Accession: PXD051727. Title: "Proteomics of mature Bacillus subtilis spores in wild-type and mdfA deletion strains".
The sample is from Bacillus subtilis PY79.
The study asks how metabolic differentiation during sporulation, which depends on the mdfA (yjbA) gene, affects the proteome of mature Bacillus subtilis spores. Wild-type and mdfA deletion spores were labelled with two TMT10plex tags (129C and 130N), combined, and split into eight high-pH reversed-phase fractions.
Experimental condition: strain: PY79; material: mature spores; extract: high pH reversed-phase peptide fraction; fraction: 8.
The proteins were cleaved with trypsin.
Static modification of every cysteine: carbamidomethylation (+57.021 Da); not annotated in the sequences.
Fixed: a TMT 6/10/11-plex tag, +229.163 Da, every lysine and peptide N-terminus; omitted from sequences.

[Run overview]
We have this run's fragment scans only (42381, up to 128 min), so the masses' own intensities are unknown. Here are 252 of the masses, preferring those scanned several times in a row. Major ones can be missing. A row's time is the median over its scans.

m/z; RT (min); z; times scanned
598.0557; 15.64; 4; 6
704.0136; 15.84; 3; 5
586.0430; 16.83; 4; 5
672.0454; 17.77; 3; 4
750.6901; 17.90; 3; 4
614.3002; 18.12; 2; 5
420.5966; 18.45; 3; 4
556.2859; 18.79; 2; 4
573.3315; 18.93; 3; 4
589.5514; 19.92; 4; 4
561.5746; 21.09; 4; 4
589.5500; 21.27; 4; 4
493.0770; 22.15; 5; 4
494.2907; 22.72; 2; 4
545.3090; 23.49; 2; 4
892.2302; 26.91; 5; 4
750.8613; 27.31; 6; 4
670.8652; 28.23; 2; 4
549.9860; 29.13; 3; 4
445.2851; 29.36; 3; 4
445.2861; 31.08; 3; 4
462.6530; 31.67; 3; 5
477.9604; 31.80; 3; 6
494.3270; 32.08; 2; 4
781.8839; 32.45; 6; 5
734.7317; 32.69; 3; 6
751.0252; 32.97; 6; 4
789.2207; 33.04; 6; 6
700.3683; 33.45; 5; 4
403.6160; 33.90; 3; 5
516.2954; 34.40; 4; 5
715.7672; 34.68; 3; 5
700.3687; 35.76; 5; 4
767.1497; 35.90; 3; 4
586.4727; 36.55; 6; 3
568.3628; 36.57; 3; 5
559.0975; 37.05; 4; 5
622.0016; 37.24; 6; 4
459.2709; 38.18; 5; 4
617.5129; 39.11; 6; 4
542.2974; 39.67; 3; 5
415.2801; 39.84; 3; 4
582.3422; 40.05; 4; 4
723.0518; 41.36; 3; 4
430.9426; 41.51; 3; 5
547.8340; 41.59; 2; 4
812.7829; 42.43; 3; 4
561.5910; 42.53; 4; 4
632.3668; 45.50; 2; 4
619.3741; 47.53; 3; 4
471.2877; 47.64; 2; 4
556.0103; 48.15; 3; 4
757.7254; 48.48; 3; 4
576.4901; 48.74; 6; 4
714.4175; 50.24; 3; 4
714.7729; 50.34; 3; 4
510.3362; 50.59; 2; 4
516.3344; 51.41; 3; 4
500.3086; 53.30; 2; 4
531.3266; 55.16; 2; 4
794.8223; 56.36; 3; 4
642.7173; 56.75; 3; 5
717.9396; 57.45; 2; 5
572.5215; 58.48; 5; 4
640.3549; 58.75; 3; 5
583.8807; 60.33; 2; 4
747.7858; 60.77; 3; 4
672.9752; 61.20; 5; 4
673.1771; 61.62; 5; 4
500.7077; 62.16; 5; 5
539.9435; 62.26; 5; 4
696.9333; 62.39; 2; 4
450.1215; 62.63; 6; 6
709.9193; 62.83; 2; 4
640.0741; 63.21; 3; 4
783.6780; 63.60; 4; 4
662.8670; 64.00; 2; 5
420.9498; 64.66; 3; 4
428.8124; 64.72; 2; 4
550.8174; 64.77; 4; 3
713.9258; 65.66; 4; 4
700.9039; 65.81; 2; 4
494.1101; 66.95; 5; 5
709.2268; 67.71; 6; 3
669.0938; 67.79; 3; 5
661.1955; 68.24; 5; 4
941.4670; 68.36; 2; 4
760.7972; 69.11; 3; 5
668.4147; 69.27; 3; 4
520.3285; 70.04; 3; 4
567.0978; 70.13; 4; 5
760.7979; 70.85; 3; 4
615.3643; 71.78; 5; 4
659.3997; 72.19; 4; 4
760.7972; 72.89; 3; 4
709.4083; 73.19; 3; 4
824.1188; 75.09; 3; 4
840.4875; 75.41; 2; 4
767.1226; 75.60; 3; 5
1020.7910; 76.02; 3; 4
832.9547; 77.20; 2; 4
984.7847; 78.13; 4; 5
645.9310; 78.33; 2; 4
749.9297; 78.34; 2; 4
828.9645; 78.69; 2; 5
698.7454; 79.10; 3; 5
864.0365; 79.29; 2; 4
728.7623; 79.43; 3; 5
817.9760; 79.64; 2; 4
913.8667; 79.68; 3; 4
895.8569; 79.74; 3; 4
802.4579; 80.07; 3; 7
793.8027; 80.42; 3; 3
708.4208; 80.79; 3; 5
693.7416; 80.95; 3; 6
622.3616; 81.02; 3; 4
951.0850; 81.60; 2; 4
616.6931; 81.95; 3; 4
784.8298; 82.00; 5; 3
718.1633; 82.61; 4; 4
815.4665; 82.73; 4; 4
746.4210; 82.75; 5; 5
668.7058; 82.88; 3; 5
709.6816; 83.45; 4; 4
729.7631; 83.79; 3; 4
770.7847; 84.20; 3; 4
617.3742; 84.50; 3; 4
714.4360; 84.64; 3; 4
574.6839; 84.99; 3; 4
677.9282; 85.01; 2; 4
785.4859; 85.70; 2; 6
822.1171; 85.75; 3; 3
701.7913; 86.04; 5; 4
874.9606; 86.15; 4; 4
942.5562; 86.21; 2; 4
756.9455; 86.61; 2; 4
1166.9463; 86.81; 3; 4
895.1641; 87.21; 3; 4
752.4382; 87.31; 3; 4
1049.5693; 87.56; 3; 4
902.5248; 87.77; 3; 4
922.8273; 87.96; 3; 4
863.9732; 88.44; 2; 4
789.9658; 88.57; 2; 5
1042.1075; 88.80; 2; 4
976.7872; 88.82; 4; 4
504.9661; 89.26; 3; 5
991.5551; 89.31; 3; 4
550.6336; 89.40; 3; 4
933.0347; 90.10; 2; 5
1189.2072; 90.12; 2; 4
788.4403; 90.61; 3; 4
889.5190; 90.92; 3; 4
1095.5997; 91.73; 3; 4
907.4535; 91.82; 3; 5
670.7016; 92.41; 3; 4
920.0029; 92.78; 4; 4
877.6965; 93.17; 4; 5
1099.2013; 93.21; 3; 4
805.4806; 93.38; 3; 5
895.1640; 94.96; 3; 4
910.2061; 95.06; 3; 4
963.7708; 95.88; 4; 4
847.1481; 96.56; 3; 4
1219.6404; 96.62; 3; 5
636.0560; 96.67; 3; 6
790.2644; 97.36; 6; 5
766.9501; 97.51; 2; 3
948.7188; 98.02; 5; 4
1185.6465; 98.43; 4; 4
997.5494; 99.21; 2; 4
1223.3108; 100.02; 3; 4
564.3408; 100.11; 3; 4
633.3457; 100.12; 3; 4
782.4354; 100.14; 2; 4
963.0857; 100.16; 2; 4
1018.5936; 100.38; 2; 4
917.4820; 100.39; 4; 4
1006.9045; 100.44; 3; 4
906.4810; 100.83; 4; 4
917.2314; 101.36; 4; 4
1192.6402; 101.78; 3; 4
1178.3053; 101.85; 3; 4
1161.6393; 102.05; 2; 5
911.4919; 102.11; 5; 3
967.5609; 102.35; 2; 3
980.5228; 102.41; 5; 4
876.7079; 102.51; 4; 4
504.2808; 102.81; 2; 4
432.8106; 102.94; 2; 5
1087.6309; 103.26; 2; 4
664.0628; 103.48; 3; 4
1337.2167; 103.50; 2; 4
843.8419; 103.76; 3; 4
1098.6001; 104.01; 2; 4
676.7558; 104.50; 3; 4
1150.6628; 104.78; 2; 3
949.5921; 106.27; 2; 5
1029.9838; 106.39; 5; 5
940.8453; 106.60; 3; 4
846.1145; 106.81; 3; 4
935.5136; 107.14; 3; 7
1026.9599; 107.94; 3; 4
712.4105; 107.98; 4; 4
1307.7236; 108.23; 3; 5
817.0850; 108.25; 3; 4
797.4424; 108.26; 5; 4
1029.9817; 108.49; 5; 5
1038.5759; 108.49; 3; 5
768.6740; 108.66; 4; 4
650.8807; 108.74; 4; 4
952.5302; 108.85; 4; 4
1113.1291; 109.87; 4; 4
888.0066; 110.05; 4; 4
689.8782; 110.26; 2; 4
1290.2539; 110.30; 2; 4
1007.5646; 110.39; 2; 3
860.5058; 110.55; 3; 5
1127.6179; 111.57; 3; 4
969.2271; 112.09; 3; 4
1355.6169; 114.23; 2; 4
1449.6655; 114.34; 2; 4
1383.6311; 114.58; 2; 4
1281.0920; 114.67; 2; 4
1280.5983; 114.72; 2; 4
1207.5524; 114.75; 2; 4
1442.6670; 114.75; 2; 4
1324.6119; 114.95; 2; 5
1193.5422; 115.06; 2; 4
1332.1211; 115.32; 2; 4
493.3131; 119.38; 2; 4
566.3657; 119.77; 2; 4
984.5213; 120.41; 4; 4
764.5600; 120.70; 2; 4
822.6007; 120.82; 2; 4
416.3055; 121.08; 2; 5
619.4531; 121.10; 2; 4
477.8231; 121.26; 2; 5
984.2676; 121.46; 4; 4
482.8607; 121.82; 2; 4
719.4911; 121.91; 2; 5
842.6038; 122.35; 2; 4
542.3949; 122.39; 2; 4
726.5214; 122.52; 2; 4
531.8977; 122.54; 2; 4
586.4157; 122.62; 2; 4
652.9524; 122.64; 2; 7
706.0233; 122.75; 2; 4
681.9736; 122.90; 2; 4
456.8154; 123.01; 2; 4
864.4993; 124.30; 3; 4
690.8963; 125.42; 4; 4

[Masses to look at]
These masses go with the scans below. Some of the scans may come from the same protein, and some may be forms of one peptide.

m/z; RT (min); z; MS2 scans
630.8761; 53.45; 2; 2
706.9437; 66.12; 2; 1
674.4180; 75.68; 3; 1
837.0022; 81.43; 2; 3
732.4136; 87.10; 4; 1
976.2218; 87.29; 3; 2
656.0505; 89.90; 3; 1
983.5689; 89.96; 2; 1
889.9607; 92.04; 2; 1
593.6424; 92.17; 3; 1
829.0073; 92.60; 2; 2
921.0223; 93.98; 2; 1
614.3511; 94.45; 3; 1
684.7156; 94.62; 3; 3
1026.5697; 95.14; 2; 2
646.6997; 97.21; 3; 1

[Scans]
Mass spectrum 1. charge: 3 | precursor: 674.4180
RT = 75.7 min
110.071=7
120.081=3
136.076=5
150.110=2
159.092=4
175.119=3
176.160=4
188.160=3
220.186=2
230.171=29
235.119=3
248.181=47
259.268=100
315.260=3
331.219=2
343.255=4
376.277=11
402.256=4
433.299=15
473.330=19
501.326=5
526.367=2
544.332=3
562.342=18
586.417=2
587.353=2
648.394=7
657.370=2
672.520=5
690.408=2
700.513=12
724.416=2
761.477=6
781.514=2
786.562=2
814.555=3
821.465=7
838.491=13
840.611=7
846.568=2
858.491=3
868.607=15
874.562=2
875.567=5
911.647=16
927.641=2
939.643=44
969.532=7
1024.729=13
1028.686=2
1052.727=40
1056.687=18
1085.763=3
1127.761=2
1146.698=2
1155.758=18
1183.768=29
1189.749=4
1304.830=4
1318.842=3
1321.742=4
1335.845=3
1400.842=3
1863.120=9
Explained peaks: 376.277 = y1 +K; 433.299 = y2 +G; 562.342 = y3 +E; 838.491 = y5 +YI; 969.532 = y6 +M; 1321.742 = y10; 343.255 = b1 +L; 700.513 = b2 +K; 868.607 = b4 +PA; 939.643 = b5 +A; 1052.727 = b6 +I; 1183.768 = b7 +M; 544.332 = y3-18; 821.465 = y5-17; 315.260 = a1; 672.520 = a2; 840.611 = a4; 911.647 = a5; 1024.729 = a6; 136.076 = Y immonium; 230.171 = tag ion
Best match: LKPAAIMYIEGK
Match probability: 99%
Not ruled out: n/a
From: Spore germination protein A1 (gerAA, P07868)
Likely interfering peptide: TAVFLLPK [z=2] - 402.256 = b2; 473.330 = y2; 501.326 = b3; 586.417 = y3; 648.394 = b4; 761.477 = b5; 846.568 = y5; 874.562 = b6

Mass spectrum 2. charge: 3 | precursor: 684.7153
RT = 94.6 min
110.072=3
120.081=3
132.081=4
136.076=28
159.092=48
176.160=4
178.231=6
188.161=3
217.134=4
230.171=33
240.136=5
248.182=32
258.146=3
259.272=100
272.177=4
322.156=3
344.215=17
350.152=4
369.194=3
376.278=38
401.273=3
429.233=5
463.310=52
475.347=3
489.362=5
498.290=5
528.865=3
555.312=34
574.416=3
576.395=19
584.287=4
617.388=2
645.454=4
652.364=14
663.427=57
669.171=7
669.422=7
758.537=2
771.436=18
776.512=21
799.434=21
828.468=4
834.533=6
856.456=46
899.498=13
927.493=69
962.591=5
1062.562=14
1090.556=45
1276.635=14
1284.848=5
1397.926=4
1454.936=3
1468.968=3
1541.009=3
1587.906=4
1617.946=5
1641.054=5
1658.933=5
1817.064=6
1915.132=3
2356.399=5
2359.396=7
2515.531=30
Explained peaks: 376.278 = y1 +K; 463.310 = y2 +S; 576.395 = y3 +L; 663.427 = y4 +S; 776.512 = y5 +L; 962.591 = y6 +W; 344.215 = b1 +N; 498.290 = b3 +PG; 555.312 = b4 +G; 652.364 = b5 +P; 799.434 = b6 +F; 856.456 = b7 +G; 927.493 = b8 +A; 1090.556 = b9 +Y; 1276.635 = b10 +W; 771.436 = a6; 899.498 = a8; 1062.562 = a9; 322.156 = YW-28 internal; 350.152 = YW internal; 120.081 = F immonium; 136.076 = Y immonium; 159.092 = W immonium; 230.171 = tag ion
Best match: NPGGPFGAYWLSLSK
Match probability: 99%
Not ruled out: n/a
From: Putative L,D-transpeptidase YkuD (ykuD, O34816)

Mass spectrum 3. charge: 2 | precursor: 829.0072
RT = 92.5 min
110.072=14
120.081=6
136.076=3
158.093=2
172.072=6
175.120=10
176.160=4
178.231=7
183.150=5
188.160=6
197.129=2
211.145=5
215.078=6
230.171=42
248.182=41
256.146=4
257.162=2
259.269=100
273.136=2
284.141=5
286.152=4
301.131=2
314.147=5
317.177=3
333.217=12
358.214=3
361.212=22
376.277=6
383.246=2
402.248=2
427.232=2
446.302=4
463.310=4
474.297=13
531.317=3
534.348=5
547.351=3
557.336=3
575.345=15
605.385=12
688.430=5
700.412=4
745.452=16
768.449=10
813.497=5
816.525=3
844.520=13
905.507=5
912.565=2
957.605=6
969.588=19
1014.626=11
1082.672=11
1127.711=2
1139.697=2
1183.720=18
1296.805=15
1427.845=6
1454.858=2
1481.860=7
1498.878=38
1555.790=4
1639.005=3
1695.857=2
Explained peaks: 175.120 = y1 +R; 402.248 = y4 +GAV; 700.412 = y7 +GLQ; 813.497 = y8 +L; 912.565 = y9 +V; 969.588 = y10 +G; 1082.672 = y11 +I; 1183.720 = y12 +T; 1296.805 = y13 +L; 361.212 = b1 +M; 474.297 = b2 +L; 575.345 = b3 +T; 688.430 = b4 +I; 745.452 = b5 +G; 844.520 = b6 +V; 957.605 = b7 +L; 1014.626 = b8 +G; 1127.711 = b9 +L; 158.093 = y1-17; 257.162 = y2-17; 557.336 = b3-18; 333.217 = a1; 446.302 = a2; 547.351 = a3; 816.525 = a6; 230.171 = tag ion
Best match: MLTIGVLGLQGAVR
Match probability: 99%
Not ruled out: n/a
From: Pyridoxal 5'-phosphate synthase subunit PdxT (pdxT, P37528)

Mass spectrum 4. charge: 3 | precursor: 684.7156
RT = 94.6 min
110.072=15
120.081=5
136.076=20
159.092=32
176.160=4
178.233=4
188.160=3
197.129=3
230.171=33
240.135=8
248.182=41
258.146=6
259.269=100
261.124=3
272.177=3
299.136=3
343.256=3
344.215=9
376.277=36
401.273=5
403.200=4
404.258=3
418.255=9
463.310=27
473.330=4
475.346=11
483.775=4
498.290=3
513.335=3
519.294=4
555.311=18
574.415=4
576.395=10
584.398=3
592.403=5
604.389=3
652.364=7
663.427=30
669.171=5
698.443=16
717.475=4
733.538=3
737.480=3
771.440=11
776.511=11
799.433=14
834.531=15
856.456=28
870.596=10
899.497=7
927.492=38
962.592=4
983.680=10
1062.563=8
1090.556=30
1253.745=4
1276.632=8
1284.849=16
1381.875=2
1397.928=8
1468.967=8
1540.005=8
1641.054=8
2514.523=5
The same precursor as scan 2 and at about the same time. Shared peaks include scan 2's b9, b10, y1, y2, y3, y4, y5 and y6.
Explained peaks: 376.277 = y1 +K; 463.310 = y2 +S; 576.395 = y3 +L; 663.427 = y4 +S; 776.511 = y5 +L; 962.592 = y6 +W; 344.215 = b1 +N; 498.290 = b3 +PG; 555.311 = b4 +G; 652.364 = b5 +P; 799.433 = b6 +F; 856.456 = b7 +G; 927.492 = b8 +A; 1090.556 = b9 +Y; 1276.632 = b10 +W; 771.440 = a6; 899.497 = a8; 1062.563 = a9; 120.081 = F immonium; 136.076 = Y immonium; 159.092 = W immonium; 230.171 = tag ion
Best match: NPGGPFGAYWLSLSK
Match probability: 99%
Not ruled out: n/a
From: Putative L,D-transpeptidase YkuD (ykuD, O34816)

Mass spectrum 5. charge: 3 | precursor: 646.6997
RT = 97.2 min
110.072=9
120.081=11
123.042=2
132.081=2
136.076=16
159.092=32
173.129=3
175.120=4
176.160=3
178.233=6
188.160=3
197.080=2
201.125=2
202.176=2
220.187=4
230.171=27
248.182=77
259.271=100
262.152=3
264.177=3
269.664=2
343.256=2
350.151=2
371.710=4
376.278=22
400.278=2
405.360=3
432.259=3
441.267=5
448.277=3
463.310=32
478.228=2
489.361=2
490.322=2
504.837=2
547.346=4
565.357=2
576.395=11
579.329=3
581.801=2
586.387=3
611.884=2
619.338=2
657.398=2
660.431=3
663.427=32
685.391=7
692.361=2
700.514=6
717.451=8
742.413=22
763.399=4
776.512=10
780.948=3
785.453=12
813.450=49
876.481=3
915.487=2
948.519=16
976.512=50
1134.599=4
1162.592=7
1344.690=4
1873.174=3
Against scan 2, this peptide measures about 114.05 Da lighter. The peaks in common include that scan's y1, y2, y3, y4 and y5. Shifted by that mass: that scan's b4 to 441.267 (b3 here), b6 to 685.391 (b5 here), b7 to 742.413 (b6 here), b8 to 813.450 (b7 here), b9 to 976.512 (b8 here).
Explained peaks: 376.278 = y1 +K; 463.310 = y2 +S; 576.395 = y3 +L; 663.427 = y4 +S; 776.512 = y5 +L; 441.267 = b3 +PGG; 685.391 = b5 +PF; 742.413 = b6 +G; 813.450 = b7 +A; 976.512 = b8 +Y; 1162.592 = b9 +W; 1344.690 = b11-18; 657.398 = a5; 785.453 = a7; 948.519 = a8; 1134.599 = a9; 173.129 = LS-28 internal; 201.125 = LS internal; 350.151 = YW internal; 120.081 = F immonium; 136.076 = Y immonium; 159.092 = W immonium; 230.171 = tag ion
Best match: PGGPFGAYWLSLSK
Match probability: 99%
Not ruled out: n/a
From: Putative L,D-transpeptidase YkuD (ykuD, O34816)

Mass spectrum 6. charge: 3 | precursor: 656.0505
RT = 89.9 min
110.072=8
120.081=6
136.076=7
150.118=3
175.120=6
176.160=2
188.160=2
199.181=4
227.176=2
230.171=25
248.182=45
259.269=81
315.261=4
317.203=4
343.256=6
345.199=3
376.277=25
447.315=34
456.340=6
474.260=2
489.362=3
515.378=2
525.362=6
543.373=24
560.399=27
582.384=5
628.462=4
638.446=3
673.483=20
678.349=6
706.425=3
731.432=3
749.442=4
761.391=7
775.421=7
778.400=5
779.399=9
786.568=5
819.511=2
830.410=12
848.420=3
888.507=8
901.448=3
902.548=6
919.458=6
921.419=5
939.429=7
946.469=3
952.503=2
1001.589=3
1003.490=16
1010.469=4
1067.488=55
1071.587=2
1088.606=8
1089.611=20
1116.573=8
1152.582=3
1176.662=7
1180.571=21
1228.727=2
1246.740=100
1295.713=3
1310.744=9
Explained peaks: 376.277 = y1 +K; 447.315 = y2 +A; 560.399 = y3 +L; 673.483 = y4 +I; 786.568 = y5 +I; 474.260 = b2 +PM[Oxidation]; 678.349 = b4 +FG; 779.399 = b5 +T; 939.429 = b6 +C; 1010.469 = b7 +A; 1067.488 = b8 +G; 1180.571 = b9 +L; 543.373 = y3-17; 761.391 = b5-18; 921.419 = b6-18; 946.469 = b7-64; 1003.490 = b8-64; 1116.573 = b9-64; 1152.582 = a9; 120.081 = F immonium; 230.171 = tag ion
Best match: PM[Oxidation]FGTCAGLIILAK
Match probability: 95%
Not ruled out: n/a
From: Pyridoxal 5'-phosphate synthase subunit PdxT (pdxT, P37528)

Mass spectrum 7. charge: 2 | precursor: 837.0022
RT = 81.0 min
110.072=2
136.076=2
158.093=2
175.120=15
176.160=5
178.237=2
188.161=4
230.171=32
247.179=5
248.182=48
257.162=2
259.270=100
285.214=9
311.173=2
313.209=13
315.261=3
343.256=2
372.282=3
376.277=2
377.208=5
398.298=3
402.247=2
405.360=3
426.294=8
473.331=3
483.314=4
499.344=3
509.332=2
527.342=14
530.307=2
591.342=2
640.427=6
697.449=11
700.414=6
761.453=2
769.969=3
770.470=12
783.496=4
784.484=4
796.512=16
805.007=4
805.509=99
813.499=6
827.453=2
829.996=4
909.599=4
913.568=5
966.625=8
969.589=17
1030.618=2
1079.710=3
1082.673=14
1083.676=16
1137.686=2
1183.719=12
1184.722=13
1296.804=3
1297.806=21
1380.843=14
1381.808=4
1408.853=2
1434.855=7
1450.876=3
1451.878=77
Compared with scan 3, the neutral mass is about 15.99 Da heavier. Shared peaks include scan 3's y1, y4, y7, y8, y10, y11, y12 and y13. Shifted by that mass: scan 3's b1 to 377.208, b3 to 591.342, b5 to 761.453, b8 to 1030.618.
Explained peaks: 175.120 = y1 +R; 402.247 = y4 +GAV; 530.307 = y5 +Q; 700.414 = y7 +GL; 813.499 = y8 +L; 969.589 = y10 +GV; 1082.673 = y11 +I; 1183.719 = y12 +T; 1296.804 = y13 +L; 377.208 = b1 +M[Oxidation]; 591.342 = b3 +LT; 761.453 = b5 +IG; 1030.618 = b8 +VLG; 158.093 = y1-17; 257.162 = y2-17; 426.294 = b2-64; 527.342 = b3-64; 640.427 = b4-64; 697.449 = b5-64; 796.512 = b6-64; 909.599 = b7-64; 966.625 = b8-64; 1079.710 = b9-64; 1381.808 = b12-18; 805.007 = precursor-64^2+; 230.171 = tag ion; 1083.676 = y11 isotope; 1184.722 = y12 isotope
Best match: M[Oxidation]LTIGVLGLQGAVR
Match probability: 90%
Not ruled out: n/a
From: Pyridoxal 5'-phosphate synthase subunit PdxT (pdxT, P37528)

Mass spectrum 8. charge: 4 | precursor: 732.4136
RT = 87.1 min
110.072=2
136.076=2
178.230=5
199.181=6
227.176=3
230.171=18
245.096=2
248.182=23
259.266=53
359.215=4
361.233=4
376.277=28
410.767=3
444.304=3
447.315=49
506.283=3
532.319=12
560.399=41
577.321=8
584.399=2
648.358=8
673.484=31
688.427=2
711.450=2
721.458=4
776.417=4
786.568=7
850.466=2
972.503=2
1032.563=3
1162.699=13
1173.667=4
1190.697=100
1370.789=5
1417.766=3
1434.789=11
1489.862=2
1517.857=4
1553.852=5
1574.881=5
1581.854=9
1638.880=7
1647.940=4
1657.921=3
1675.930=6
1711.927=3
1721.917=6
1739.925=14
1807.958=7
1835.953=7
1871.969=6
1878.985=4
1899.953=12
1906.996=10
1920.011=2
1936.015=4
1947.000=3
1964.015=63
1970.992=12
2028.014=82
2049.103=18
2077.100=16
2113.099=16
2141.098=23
Relative to scan 6, the neutral mass is about 960.50 Da heavier. Recurring here: scan 6's y1, y2, y3, y4 and y5. Shifted by that mass: that scan's b4 to 1638.880 (b11 here), b5 to 1739.925 (b12 here), b6 to 1899.953 (b13 here), b7 to 1970.992 (b14 here), b8 to 2028.014 (b15 here).
Explained peaks: 376.277 = y1 +K; 447.315 = y2 +A; 560.399 = y3 +L; 673.484 = y4 +I; 786.568 = y5 +I; 359.215 = b1 +E; 506.283 = b2 +F; 577.321 = b3 +A; 648.358 = b4 +A; 776.417 = b5 +Q; 1190.697 = b7 +GK; 1434.789 = b9 +PM[Oxidation]; 1581.854 = b10 +F; 1638.880 = b11 +G; 1739.925 = b12 +T; 1899.953 = b13 +C; 1970.992 = b14 +A; 2028.014 = b15 +G; 2141.098 = b16 +L; 1173.667 = b7-17; 1370.789 = b9-64; 1417.766 = b9-17; 1517.857 = b10-64; 1574.881 = b11-64; 1675.930 = b12-64; 1721.917 = b12-18; 1835.953 = b13-64; 1906.996 = b14-64; 1964.015 = b15-64; 2077.100 = b16-64; 1162.699 = a7; 1553.852 = a10; 1711.927 = a12; 1871.969 = a13; 2113.099 = a16; 199.181 = LI-28 internal; 227.176 = LI internal; 245.096 = PM[Oxidation] internal; 230.171 = tag ion
Best match: EFAAQGKPM[Oxidation]FGTCAGLIILAK
Match probability: 90%
Not ruled out: n/a
From: Pyridoxal 5'-phosphate synthase subunit PdxT (pdxT, P37528)

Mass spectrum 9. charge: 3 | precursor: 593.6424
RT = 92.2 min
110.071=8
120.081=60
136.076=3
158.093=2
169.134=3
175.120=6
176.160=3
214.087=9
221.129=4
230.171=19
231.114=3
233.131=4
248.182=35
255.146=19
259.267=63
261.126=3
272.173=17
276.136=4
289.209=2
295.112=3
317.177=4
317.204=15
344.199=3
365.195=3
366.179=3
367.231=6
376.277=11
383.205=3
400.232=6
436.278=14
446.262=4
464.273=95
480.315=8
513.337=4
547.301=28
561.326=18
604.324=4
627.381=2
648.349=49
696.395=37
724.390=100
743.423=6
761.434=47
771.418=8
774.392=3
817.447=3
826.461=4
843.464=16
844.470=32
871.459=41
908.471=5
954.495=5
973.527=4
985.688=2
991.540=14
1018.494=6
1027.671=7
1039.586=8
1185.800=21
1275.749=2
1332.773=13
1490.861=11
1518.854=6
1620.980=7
Explained peaks: 175.120 = y1 +R; 272.173 = y2 +P; 400.232 = y3 +Q; 547.301 = y4 +F; 648.349 = y5 +T; 761.434 = y6 +L; 908.471 = y7 +M[Oxidation]; 317.204 = b1 +S; 464.273 = b2 +F; 561.326 = b3 +P; 724.390 = b4 +Y; 871.459 = b5 +F; 1018.494 = b6 +M[Oxidation]; 158.093 = y1-17; 255.146 = y2-17; 383.205 = y3-17; 743.423 = y6-18; 844.470 = y7-64; 991.540 = y8-64; 446.262 = b2-18; 954.495 = b6-64; 289.209 = a1; 436.278 = a2; 696.395 = a4; 843.464 = a5; 233.131 = PY-28 internal; 261.126 = PY internal; 276.136 = FQ internal; 295.112 = FM[Oxidation] internal; 120.081 = F immonium; 136.076 = Y immonium; 230.171 = tag ion
Best match: SFPYFM[Oxidation]LTFQPR
Match probability: 99%
Not ruled out: n/a
From: Uncharacterized protein YqcI (yqcI, P45944)

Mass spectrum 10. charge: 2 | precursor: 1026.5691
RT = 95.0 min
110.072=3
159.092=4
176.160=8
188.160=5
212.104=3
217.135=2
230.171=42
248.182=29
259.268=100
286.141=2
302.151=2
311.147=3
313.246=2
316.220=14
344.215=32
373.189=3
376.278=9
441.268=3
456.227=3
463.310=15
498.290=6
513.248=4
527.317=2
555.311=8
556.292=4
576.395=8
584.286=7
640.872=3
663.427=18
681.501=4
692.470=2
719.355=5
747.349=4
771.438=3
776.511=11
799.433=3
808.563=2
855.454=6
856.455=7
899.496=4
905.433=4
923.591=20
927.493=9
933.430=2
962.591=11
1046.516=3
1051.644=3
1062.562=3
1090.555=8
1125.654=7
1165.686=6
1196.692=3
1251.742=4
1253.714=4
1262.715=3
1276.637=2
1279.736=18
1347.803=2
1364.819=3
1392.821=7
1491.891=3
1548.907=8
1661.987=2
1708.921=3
The same neutral mass as scan 2, at another charge and at about the same time. Recurring here: that scan's b9, b10, y1, y2, y3, y4, y5 and y6.
Explained peaks: 376.278 = y1 +K; 463.310 = y2 +S; 576.395 = y3 +L; 663.427 = y4 +S; 776.511 = y5 +L; 962.591 = y6 +W; 1125.654 = y7 +Y; 1196.692 = y8 +A; 1253.714 = y9 +G; 1708.921 = y14; 344.215 = b1 +N; 441.268 = b2 +P; 498.290 = b3 +G; 555.311 = b4 +G; 799.433 = b6 +PF; 856.455 = b7 +G; 927.493 = b8 +A; 1090.555 = b9 +Y; 1276.637 = b10 +W; 316.220 = a1; 527.317 = a4; 771.438 = a6; 899.496 = a8; 1062.562 = a9; 212.104 = PGG internal; 302.151 = GPF internal; 373.189 = PFGA internal; 456.227 = PGGPF internal; 513.248 = PGGPFG internal; 159.092 = W immonium; 230.171 = tag ion
Best match: NPGGPFGAYWLSLSK
Match probability: 99%
Not ruled out: n/a
From: Putative L,D-transpeptidase YkuD (ykuD, O34816)

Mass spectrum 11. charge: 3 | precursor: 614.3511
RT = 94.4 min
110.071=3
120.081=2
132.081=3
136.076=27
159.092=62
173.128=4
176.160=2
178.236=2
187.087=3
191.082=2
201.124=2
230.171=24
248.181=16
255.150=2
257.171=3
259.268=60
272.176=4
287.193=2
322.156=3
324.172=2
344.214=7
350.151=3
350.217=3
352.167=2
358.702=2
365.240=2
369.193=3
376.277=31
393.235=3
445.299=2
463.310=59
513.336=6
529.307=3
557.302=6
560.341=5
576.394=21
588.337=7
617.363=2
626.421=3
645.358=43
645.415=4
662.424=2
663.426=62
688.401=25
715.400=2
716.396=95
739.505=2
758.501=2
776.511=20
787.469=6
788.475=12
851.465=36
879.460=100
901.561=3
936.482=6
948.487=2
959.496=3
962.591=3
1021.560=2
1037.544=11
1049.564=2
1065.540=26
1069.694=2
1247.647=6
Compared with scan 5, the neutral mass is about 97.05 Da lighter. Shared peaks include scan 5's y1, y2, y3, y4 and y5. Shifted by that mass: that scan's b3 to 344.214 (b2 here), b5 to 588.337 (b4 here), b6 to 645.358 (b5 here), b7 to 716.396 (b6 here), b8 to 879.460 (b7 here).
Explained peaks: 376.277 = y1 +K; 463.310 = y2 +S; 576.394 = y3 +L; 663.426 = y4 +S; 776.511 = y5 +L; 962.591 = y6 +W; 287.193 = b1 +G; 344.214 = b2 +G; 588.337 = b4 +PF; 645.358 = b5 +G; 716.396 = b6 +A; 879.460 = b7 +Y; 1065.540 = b8 +W; 445.299 = y2-18; 645.415 = y4-18; 758.501 = y5-18; 1247.647 = b10-18; 560.341 = a4; 617.363 = a5; 688.401 = a6; 851.465 = a7; 1037.544 = a8; 173.128 = LS-28 internal; 201.124 = LS internal; 322.156 = YW-28 internal; 350.151 = YW internal; 120.081 = F immonium; 136.076 = Y immonium; 159.092 = W immonium; 230.171 = tag ion
Best match: GGPFGAYWLSLSK
Match probability: 99%
Not ruled out: n/a
From: Putative L,D-transpeptidase YkuD (ykuD, O34816)

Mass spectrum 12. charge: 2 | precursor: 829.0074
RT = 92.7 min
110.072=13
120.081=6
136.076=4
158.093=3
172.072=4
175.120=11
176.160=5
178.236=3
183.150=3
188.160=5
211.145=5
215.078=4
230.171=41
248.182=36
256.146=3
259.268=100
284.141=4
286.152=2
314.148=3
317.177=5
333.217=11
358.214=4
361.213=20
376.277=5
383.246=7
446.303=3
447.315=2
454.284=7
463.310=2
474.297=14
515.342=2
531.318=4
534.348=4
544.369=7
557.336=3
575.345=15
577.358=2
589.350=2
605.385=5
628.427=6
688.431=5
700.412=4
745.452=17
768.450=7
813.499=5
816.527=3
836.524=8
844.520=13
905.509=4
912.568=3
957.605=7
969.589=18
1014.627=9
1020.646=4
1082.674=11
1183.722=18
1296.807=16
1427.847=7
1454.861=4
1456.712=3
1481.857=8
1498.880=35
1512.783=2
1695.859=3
The same precursor as scan 3 and at about the same time. Recurring here: scan 3's y1, y7, y8, y9, y10, y11, y12 and y13.
Explained peaks: 175.120 = y1 +R; 700.412 = y7; 813.499 = y8 +L; 912.568 = y9 +V; 969.589 = y10 +G; 1082.674 = y11 +I; 1183.722 = y12 +T; 1296.807 = y13 +L; 361.213 = b1 +M; 474.297 = b2 +L; 575.345 = b3 +T; 688.431 = b4 +I; 745.452 = b5 +G; 844.520 = b6 +V; 957.605 = b7 +L; 1014.627 = b8 +G; 158.093 = y1-17; 557.336 = b3-18; 333.217 = a1; 446.303 = a2; 816.527 = a6; 230.171 = tag ion
Best match: MLTIGVLGLQGAVR
Match probability: 99%
Not ruled out: n/a
From: Pyridoxal 5'-phosphate synthase subunit PdxT (pdxT, P37528)

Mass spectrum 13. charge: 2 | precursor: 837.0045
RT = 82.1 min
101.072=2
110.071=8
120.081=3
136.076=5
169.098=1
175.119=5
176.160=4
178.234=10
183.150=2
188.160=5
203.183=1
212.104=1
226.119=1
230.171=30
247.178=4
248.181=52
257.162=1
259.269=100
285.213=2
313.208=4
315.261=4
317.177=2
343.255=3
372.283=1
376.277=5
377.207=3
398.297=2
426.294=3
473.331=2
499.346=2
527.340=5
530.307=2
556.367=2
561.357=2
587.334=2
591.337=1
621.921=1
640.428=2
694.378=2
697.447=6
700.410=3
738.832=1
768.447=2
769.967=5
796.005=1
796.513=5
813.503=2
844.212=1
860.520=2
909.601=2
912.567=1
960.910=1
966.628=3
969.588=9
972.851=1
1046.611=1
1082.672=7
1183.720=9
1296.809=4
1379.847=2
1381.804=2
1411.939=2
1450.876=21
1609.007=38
The same precursor as scan 7. Shared peaks include scan 7's y1, y5, y7, y8, y10, y11, y12 and y13.
Explained peaks: 175.119 = y1 +R; 530.307 = y5; 700.410 = y7 +GL; 813.503 = y8 +L; 912.567 = y9 +V; 969.588 = y10 +G; 1082.672 = y11 +I; 1183.720 = y12 +T; 1296.809 = y13 +L; 377.207 = b1 +M[Oxidation]; 591.337 = b3 +LT; 860.520 = b6 +IGV; 257.162 = y2-17; 426.294 = b2-64; 527.340 = b3-64; 640.428 = b4-64; 697.447 = b5-64; 796.513 = b6-64; 909.601 = b7-64; 966.628 = b8-64; 1381.804 = b12-18; 101.072 = Q immonium; 230.171 = tag ion
Best match: M[Oxidation]LTIGVLGLQGAVR
Match probability: 90%
Not ruled out: n/a
From: Pyridoxal 5'-phosphate synthase subunit PdxT (pdxT, P37528)

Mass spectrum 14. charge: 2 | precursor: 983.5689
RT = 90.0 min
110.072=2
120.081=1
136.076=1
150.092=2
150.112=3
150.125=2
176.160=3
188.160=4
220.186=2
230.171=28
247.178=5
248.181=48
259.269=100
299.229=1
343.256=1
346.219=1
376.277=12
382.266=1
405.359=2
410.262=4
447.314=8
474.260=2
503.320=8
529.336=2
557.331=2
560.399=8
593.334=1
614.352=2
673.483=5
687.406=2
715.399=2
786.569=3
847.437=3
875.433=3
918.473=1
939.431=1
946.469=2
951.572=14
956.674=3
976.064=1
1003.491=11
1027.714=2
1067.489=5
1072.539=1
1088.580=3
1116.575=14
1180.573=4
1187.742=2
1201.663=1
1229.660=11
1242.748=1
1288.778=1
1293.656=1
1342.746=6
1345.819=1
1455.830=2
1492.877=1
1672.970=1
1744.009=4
Same neutral mass as scan 6, in a different charge state and at about the same time. The peaks in common include that scan's b6, b8, b9, y1, y2, y3, y4 and y5.
Explained peaks: 376.277 = y1 +K; 447.314 = y2 +A; 560.399 = y3 +L; 673.483 = y4 +I; 786.569 = y5 +I; 956.674 = y7 +GL; 1027.714 = y8 +A; 1187.742 = y9 +C; 1345.819 = y11 +GT; 1492.877 = y12 +F; 474.260 = b2 +PM[Oxidation]; 939.431 = b6; 1067.489 = b8 +AG; 1180.573 = b9 +L; 1293.656 = b10 +I; 410.262 = b2-64; 557.331 = b3-64; 614.352 = b4-64; 715.399 = b5-64; 875.433 = b6-64; 946.469 = b7-64; 1003.491 = b8-64; 1116.575 = b9-64; 1229.660 = b10-64; 1342.746 = b11-64; 1455.830 = b12-64; 299.229 = a1; 593.334 = a3; 951.572 = precursor-64^2+; 120.081 = F immonium; 230.171 = tag ion
Best match: PM[Oxidation]FGTCAGLIILAK
Match probability: 95%
Not ruled out: n/a
From: Pyridoxal 5'-phosphate synthase subunit PdxT (pdxT, P37528)

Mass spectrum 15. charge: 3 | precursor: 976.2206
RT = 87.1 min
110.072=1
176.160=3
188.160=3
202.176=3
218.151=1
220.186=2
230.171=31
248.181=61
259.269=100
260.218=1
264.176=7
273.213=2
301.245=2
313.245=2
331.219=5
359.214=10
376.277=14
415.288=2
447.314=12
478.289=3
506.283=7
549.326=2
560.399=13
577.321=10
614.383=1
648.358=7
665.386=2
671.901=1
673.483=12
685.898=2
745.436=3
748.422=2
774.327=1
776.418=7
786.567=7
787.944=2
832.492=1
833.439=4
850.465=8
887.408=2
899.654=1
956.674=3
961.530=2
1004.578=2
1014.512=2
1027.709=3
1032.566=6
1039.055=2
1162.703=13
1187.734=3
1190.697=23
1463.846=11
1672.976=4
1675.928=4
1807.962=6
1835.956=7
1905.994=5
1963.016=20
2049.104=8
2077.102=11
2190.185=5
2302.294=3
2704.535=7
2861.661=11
The same neutral mass as scan 8, in a different charge state and at about the same time. The peaks in common include scan 8's b4, b5, b7, y1, y2, y3, y4 and y5.
Explained peaks: 376.277 = y1 +K; 447.314 = y2 +A; 560.399 = y3 +L; 673.483 = y4 +I; 786.567 = y5 +I; 899.654 = y6 +L; 956.674 = y7 +G; 1027.709 = y8 +A; 1187.734 = y9 +C; 359.214 = b1 +E; 506.283 = b2 +F; 577.321 = b3 +A; 648.358 = b4 +A; 776.418 = b5 +Q; 833.439 = b6 +G; 1190.697 = b7 +K; 1014.512 = b15^2+; 1672.976 = y14-64; 1675.928 = b12-64; 1835.956 = b13-64; 2077.102 = b16-64; 2190.185 = b17-64; 331.219 = a1; 478.289 = a2; 549.326 = a3; 748.422 = a5; 1162.703 = a7; 614.383 = AQGK internal; 230.171 = tag ion
Best match: EFAAQGKPM[Oxidation]FGTCAGLIILAK
Match probability: 99%
Not ruled out: n/a
From: Pyridoxal 5'-phosphate synthase subunit PdxT (pdxT, P37528)

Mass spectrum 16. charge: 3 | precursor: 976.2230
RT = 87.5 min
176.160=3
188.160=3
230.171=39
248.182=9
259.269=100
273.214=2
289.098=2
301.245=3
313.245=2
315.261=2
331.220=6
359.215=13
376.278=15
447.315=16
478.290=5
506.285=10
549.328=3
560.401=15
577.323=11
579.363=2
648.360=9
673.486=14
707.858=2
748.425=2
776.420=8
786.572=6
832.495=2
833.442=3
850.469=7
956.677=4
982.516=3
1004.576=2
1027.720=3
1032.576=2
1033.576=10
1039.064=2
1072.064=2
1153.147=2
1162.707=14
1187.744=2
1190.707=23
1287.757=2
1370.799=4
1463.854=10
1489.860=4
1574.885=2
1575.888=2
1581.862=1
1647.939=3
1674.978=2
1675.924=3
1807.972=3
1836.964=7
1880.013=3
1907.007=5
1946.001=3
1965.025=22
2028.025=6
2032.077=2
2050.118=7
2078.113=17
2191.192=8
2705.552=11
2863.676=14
The same precursor as scan 15 and at about the same time. Recurring here: that scan's y1, y2, y3, y4, y5, y7, y8 and y9.
Explained peaks: 376.278 = y1 +K; 447.315 = y2 +A; 560.401 = y3 +L; 673.486 = y4 +I; 786.572 = y5 +I; 956.677 = y7 +GL; 1027.720 = y8 +A; 1187.744 = y9 +C; 359.215 = b1 +E; 506.285 = b2 +F; 577.323 = b3 +A; 648.360 = b4 +A; 776.420 = b5 +Q; 833.442 = b6 +G; 1190.707 = b7 +K; 1287.757 = b8 +P; 1581.862 = b10 +M[Oxidation]F; 2028.025 = b15; 1370.799 = b9-64; 1574.885 = b11-64; 1675.924 = b12-64; 1907.007 = b14-64; 331.220 = a1; 478.290 = a2; 549.328 = a3; 748.425 = a5; 1162.707 = a7; 289.098 = CAG internal; 230.171 = tag ion; 1575.888 = b11-64 isotope
Best match: EFAAQGKPM[Oxidation]FGTCAGLIILAK
Match probability: 99%
Not ruled out: n/a
From: Pyridoxal 5'-phosphate synthase subunit PdxT (pdxT, P37528)

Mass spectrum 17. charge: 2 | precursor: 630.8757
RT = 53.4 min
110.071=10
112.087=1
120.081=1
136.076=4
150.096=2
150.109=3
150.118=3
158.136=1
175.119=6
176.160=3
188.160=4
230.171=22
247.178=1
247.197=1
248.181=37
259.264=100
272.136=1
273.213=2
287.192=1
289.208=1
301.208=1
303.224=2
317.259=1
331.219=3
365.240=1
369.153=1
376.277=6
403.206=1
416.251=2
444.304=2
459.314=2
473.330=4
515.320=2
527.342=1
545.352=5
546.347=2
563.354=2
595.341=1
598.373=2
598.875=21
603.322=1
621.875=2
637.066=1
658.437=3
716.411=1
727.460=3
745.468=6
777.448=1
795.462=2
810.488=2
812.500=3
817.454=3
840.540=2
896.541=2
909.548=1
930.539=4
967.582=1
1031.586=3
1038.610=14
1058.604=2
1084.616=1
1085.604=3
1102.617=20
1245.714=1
Explained peaks: 175.119 = y1 +R; 403.206 = y3 +NN; 603.322 = y5 +SL; 716.411 = y6 +L; 817.454 = y7 +T; 930.539 = y8 +L; 331.219 = b1 +T; 444.304 = b2 +L; 545.352 = b3 +T; 658.437 = b4 +L; 745.468 = b5 +S; 272.136 = y2-17; 527.342 = b3-18; 727.460 = b5-18; 840.540 = b6-18; 303.224 = a1; 621.875 = precursor-18^2+; 112.087 = R-17 immonium; 230.171 = tag ion
Best match: TLTLSLNNR
Match probability: 90%
Not ruled out: n/a
From: Putative L,D-transpeptidase YkuD (ykuD, O34816)

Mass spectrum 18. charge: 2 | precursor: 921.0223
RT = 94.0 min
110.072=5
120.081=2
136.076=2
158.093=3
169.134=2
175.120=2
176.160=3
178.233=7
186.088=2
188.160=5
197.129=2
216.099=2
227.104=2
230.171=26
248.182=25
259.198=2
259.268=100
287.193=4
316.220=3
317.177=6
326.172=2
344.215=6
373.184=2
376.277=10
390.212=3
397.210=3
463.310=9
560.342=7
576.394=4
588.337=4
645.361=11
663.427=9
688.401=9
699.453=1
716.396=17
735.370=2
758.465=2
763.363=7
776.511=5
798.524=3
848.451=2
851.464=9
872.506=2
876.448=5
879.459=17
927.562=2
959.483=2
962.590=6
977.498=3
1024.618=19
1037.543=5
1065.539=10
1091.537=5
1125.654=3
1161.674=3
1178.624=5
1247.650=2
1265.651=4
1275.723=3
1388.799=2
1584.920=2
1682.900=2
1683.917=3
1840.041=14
Same neutral mass as scan 11, at another charge and at about the same time. Recurring here: that scan's b7, b8, y1, y2, y3, y4, y5 and y6.
Explained peaks: 376.277 = y1 +K; 463.310 = y2 +S; 576.394 = y3 +L; 663.427 = y4 +S; 776.511 = y5 +L; 962.590 = y6 +W; 1125.654 = y7 +Y; 287.193 = b1 +G; 344.215 = b2 +G; 588.337 = b4 +PF; 645.361 = b5 +G; 716.396 = b6 +A; 879.459 = b7 +Y; 1065.539 = b8 +W; 1178.624 = b9 +L; 1265.651 = b10 +S; 1247.650 = b10-18; 259.198 = a1; 316.220 = a2; 560.342 = a4; 688.401 = a6; 851.464 = a7; 1037.543 = a8; 120.081 = F immonium; 136.076 = Y immonium; 230.171 = tag ion
Best match: GGPFGAYWLSLSK
Match probability: 99%
Not ruled out: n/a
From: Putative L,D-transpeptidase YkuD (ykuD, O34816)

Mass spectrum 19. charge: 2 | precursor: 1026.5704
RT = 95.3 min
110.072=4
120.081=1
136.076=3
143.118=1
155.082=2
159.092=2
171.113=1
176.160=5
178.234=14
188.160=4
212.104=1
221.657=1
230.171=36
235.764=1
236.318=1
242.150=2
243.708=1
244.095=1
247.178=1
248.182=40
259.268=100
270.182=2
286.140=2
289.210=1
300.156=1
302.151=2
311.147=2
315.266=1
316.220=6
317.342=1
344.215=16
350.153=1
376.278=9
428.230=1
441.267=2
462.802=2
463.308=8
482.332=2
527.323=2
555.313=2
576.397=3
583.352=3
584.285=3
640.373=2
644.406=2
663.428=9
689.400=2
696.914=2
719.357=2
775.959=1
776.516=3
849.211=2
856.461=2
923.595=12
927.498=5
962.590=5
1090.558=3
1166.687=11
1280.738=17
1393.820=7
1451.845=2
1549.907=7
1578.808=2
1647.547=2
The same neutral mass as scan 4, at another charge. The peaks in common include that scan's b8, b9, y1, y2, y3, y4, y5 and y6.
Explained peaks: 376.278 = y1 +K; 463.308 = y2 +S; 576.397 = y3 +L; 663.428 = y4 +S; 776.516 = y5 +L; 962.590 = y6 +W; 344.215 = b1 +N; 441.267 = b2 +P; 555.313 = b4 +GG; 856.461 = b7 +PFG; 927.498 = b8 +A; 1090.558 = b9 +Y; 316.220 = a1; 212.104 = PGG internal; 302.151 = GPF internal; 120.081 = F immonium; 136.076 = Y immonium; 159.092 = W immonium; 230.171 = tag ion
Best match: NPGGPFGAYWLSLSK
Match probability: 99%
Not ruled out: n/a
From: Putative L,D-transpeptidase YkuD (ykuD, O34816)

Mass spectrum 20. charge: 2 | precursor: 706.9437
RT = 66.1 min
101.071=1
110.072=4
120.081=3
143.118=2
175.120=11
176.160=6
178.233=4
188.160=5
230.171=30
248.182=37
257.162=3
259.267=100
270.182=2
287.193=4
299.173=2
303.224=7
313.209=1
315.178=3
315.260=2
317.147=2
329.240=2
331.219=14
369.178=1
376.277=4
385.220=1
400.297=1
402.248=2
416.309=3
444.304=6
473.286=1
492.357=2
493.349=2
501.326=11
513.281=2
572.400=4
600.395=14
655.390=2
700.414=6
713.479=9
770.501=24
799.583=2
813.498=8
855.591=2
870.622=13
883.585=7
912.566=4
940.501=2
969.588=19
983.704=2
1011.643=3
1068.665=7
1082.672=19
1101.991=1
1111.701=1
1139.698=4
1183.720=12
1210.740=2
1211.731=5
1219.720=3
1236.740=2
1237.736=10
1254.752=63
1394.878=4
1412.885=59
Compared with scan 3, this peptide measures about 244.13 Da lighter. Shared peaks include scan 3's y1, y4, y7, y8, y9, y10 and y11. Moved by the same mass: scan 3's b3 to 331.219 (b1 here), b4 to 444.304 (b2 here), b5 to 501.326 (b3 here), b6 to 600.395 (b4 here), b7 to 713.479 (b5 here).
Explained peaks: 175.120 = y1 +R; 402.248 = y4 +GAV; 700.414 = y7 +GLQ; 813.498 = y8 +L; 912.566 = y9 +V; 969.588 = y10 +G; 1082.672 = y11 +I; 331.219 = b1 +T; 444.304 = b2 +I; 501.326 = b3 +G; 600.395 = b4 +V; 713.479 = b5 +L; 770.501 = b6 +G; 883.585 = b7 +L; 1011.643 = b8 +Q; 1068.665 = b9 +G; 1139.698 = b10 +A; 257.162 = y2-17; 385.220 = y4-17; 513.281 = y5-17; 303.224 = a1; 416.309 = a2; 572.400 = a4; 855.591 = a7; 1111.701 = a10; 1412.885 = precursor; 270.182 = IGV internal; 299.173 = GLQ internal; 101.071 = Q immonium; 230.171 = tag ion
Best match: TIGVLGLQGAVR
Match probability: 99%
Not ruled out: n/a
From: Pyridoxal 5'-phosphate synthase subunit PdxT (pdxT, P37528)

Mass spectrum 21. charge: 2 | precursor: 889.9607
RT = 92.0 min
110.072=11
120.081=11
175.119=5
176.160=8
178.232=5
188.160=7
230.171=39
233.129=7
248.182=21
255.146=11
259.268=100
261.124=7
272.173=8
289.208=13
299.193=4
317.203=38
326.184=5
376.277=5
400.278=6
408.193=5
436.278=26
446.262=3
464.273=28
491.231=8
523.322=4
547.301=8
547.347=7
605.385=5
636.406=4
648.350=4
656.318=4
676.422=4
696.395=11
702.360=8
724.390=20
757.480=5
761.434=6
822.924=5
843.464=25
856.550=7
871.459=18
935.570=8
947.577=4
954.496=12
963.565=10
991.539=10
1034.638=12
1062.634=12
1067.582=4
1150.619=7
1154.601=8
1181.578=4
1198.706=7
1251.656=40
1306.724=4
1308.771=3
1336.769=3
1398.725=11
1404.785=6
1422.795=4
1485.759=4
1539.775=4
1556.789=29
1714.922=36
The same neutral mass as scan 9, at another charge and at about the same time. Shared peaks include scan 9's b2, b4, b5, y1, y2, y4, y5 and y6.
Explained peaks: 175.119 = y1 +R; 272.173 = y2 +P; 547.301 = y4 +FQ; 648.350 = y5 +T; 761.434 = y6 +L; 317.203 = b1 +S; 464.273 = b2 +F; 724.390 = b4 +PY; 871.459 = b5 +F; 255.146 = y2-17; 991.539 = y8-64; 1154.601 = y9-64; 1251.656 = y10-64; 1398.725 = y11-64; 446.262 = b2-18; 954.496 = b6-64; 1067.582 = b7-64; 289.208 = a1; 436.278 = a2; 696.395 = a4; 843.464 = a5; 408.193 = FPY internal; 120.081 = F immonium; 230.171 = tag ion
Best match: SFPYFM[Oxidation]LTFQPR
Match probability: 99%
Not ruled out: n/a
From: Uncharacterized protein YqcI (yqcI, P45944)

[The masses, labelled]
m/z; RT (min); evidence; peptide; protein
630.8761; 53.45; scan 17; TLTLSLNNR; ykuD
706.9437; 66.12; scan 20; TIGVLGLQGAVR; pdxT
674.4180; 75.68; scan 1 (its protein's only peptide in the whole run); LKPAAIMYIEGK; gerAA (rests on one peptide)
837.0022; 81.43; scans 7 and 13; M[Oxidation]LTIGVLGLQGAVR; pdxT
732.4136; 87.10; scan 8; EFAAQGKPM[Oxidation]FGTCAGLIILAK; pdxT
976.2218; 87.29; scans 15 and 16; EFAAQGKPM[Oxidation]FGTCAGLIILAK; pdxT
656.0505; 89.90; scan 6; PM[Oxidation]FGTCAGLIILAK; pdxT
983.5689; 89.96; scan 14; PM[Oxidation]FGTCAGLIILAK; pdxT
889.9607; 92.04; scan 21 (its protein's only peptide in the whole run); SFPYFM[Oxidation]LTFQPR; yqcI (rests on one peptide)
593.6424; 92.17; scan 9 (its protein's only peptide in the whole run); SFPYFM[Oxidation]LTFQPR; yqcI (rests on one peptide)
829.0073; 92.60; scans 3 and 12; MLTIGVLGLQGAVR; pdxT
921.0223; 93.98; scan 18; GGPFGAYWLSLSK; ykuD
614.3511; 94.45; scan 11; GGPFGAYWLSLSK; ykuD
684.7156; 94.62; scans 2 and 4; NPGGPFGAYWLSLSK; ykuD
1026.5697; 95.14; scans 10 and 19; NPGGPFGAYWLSLSK; ykuD
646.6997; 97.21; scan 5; PGGPFGAYWLSLSK; ykuD

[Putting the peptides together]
- Scans 2, 4, 5, 10, 11, 17, 18 and 19: 4 peptides of Putative L,D-transpeptidase YkuD (ykuD, O34816). These scans cover residues 66-74 and 103-117 of its 164 residues.
- Scans 3, 6, 7, 8, 12, 13, 14, 15, 16 and 20: 4 peptides of Pyridoxal 5'-phosphate synthase subunit PdxT (pdxT, P37528). These scans cover residues 1-14 and 67-87 of its 196 residues.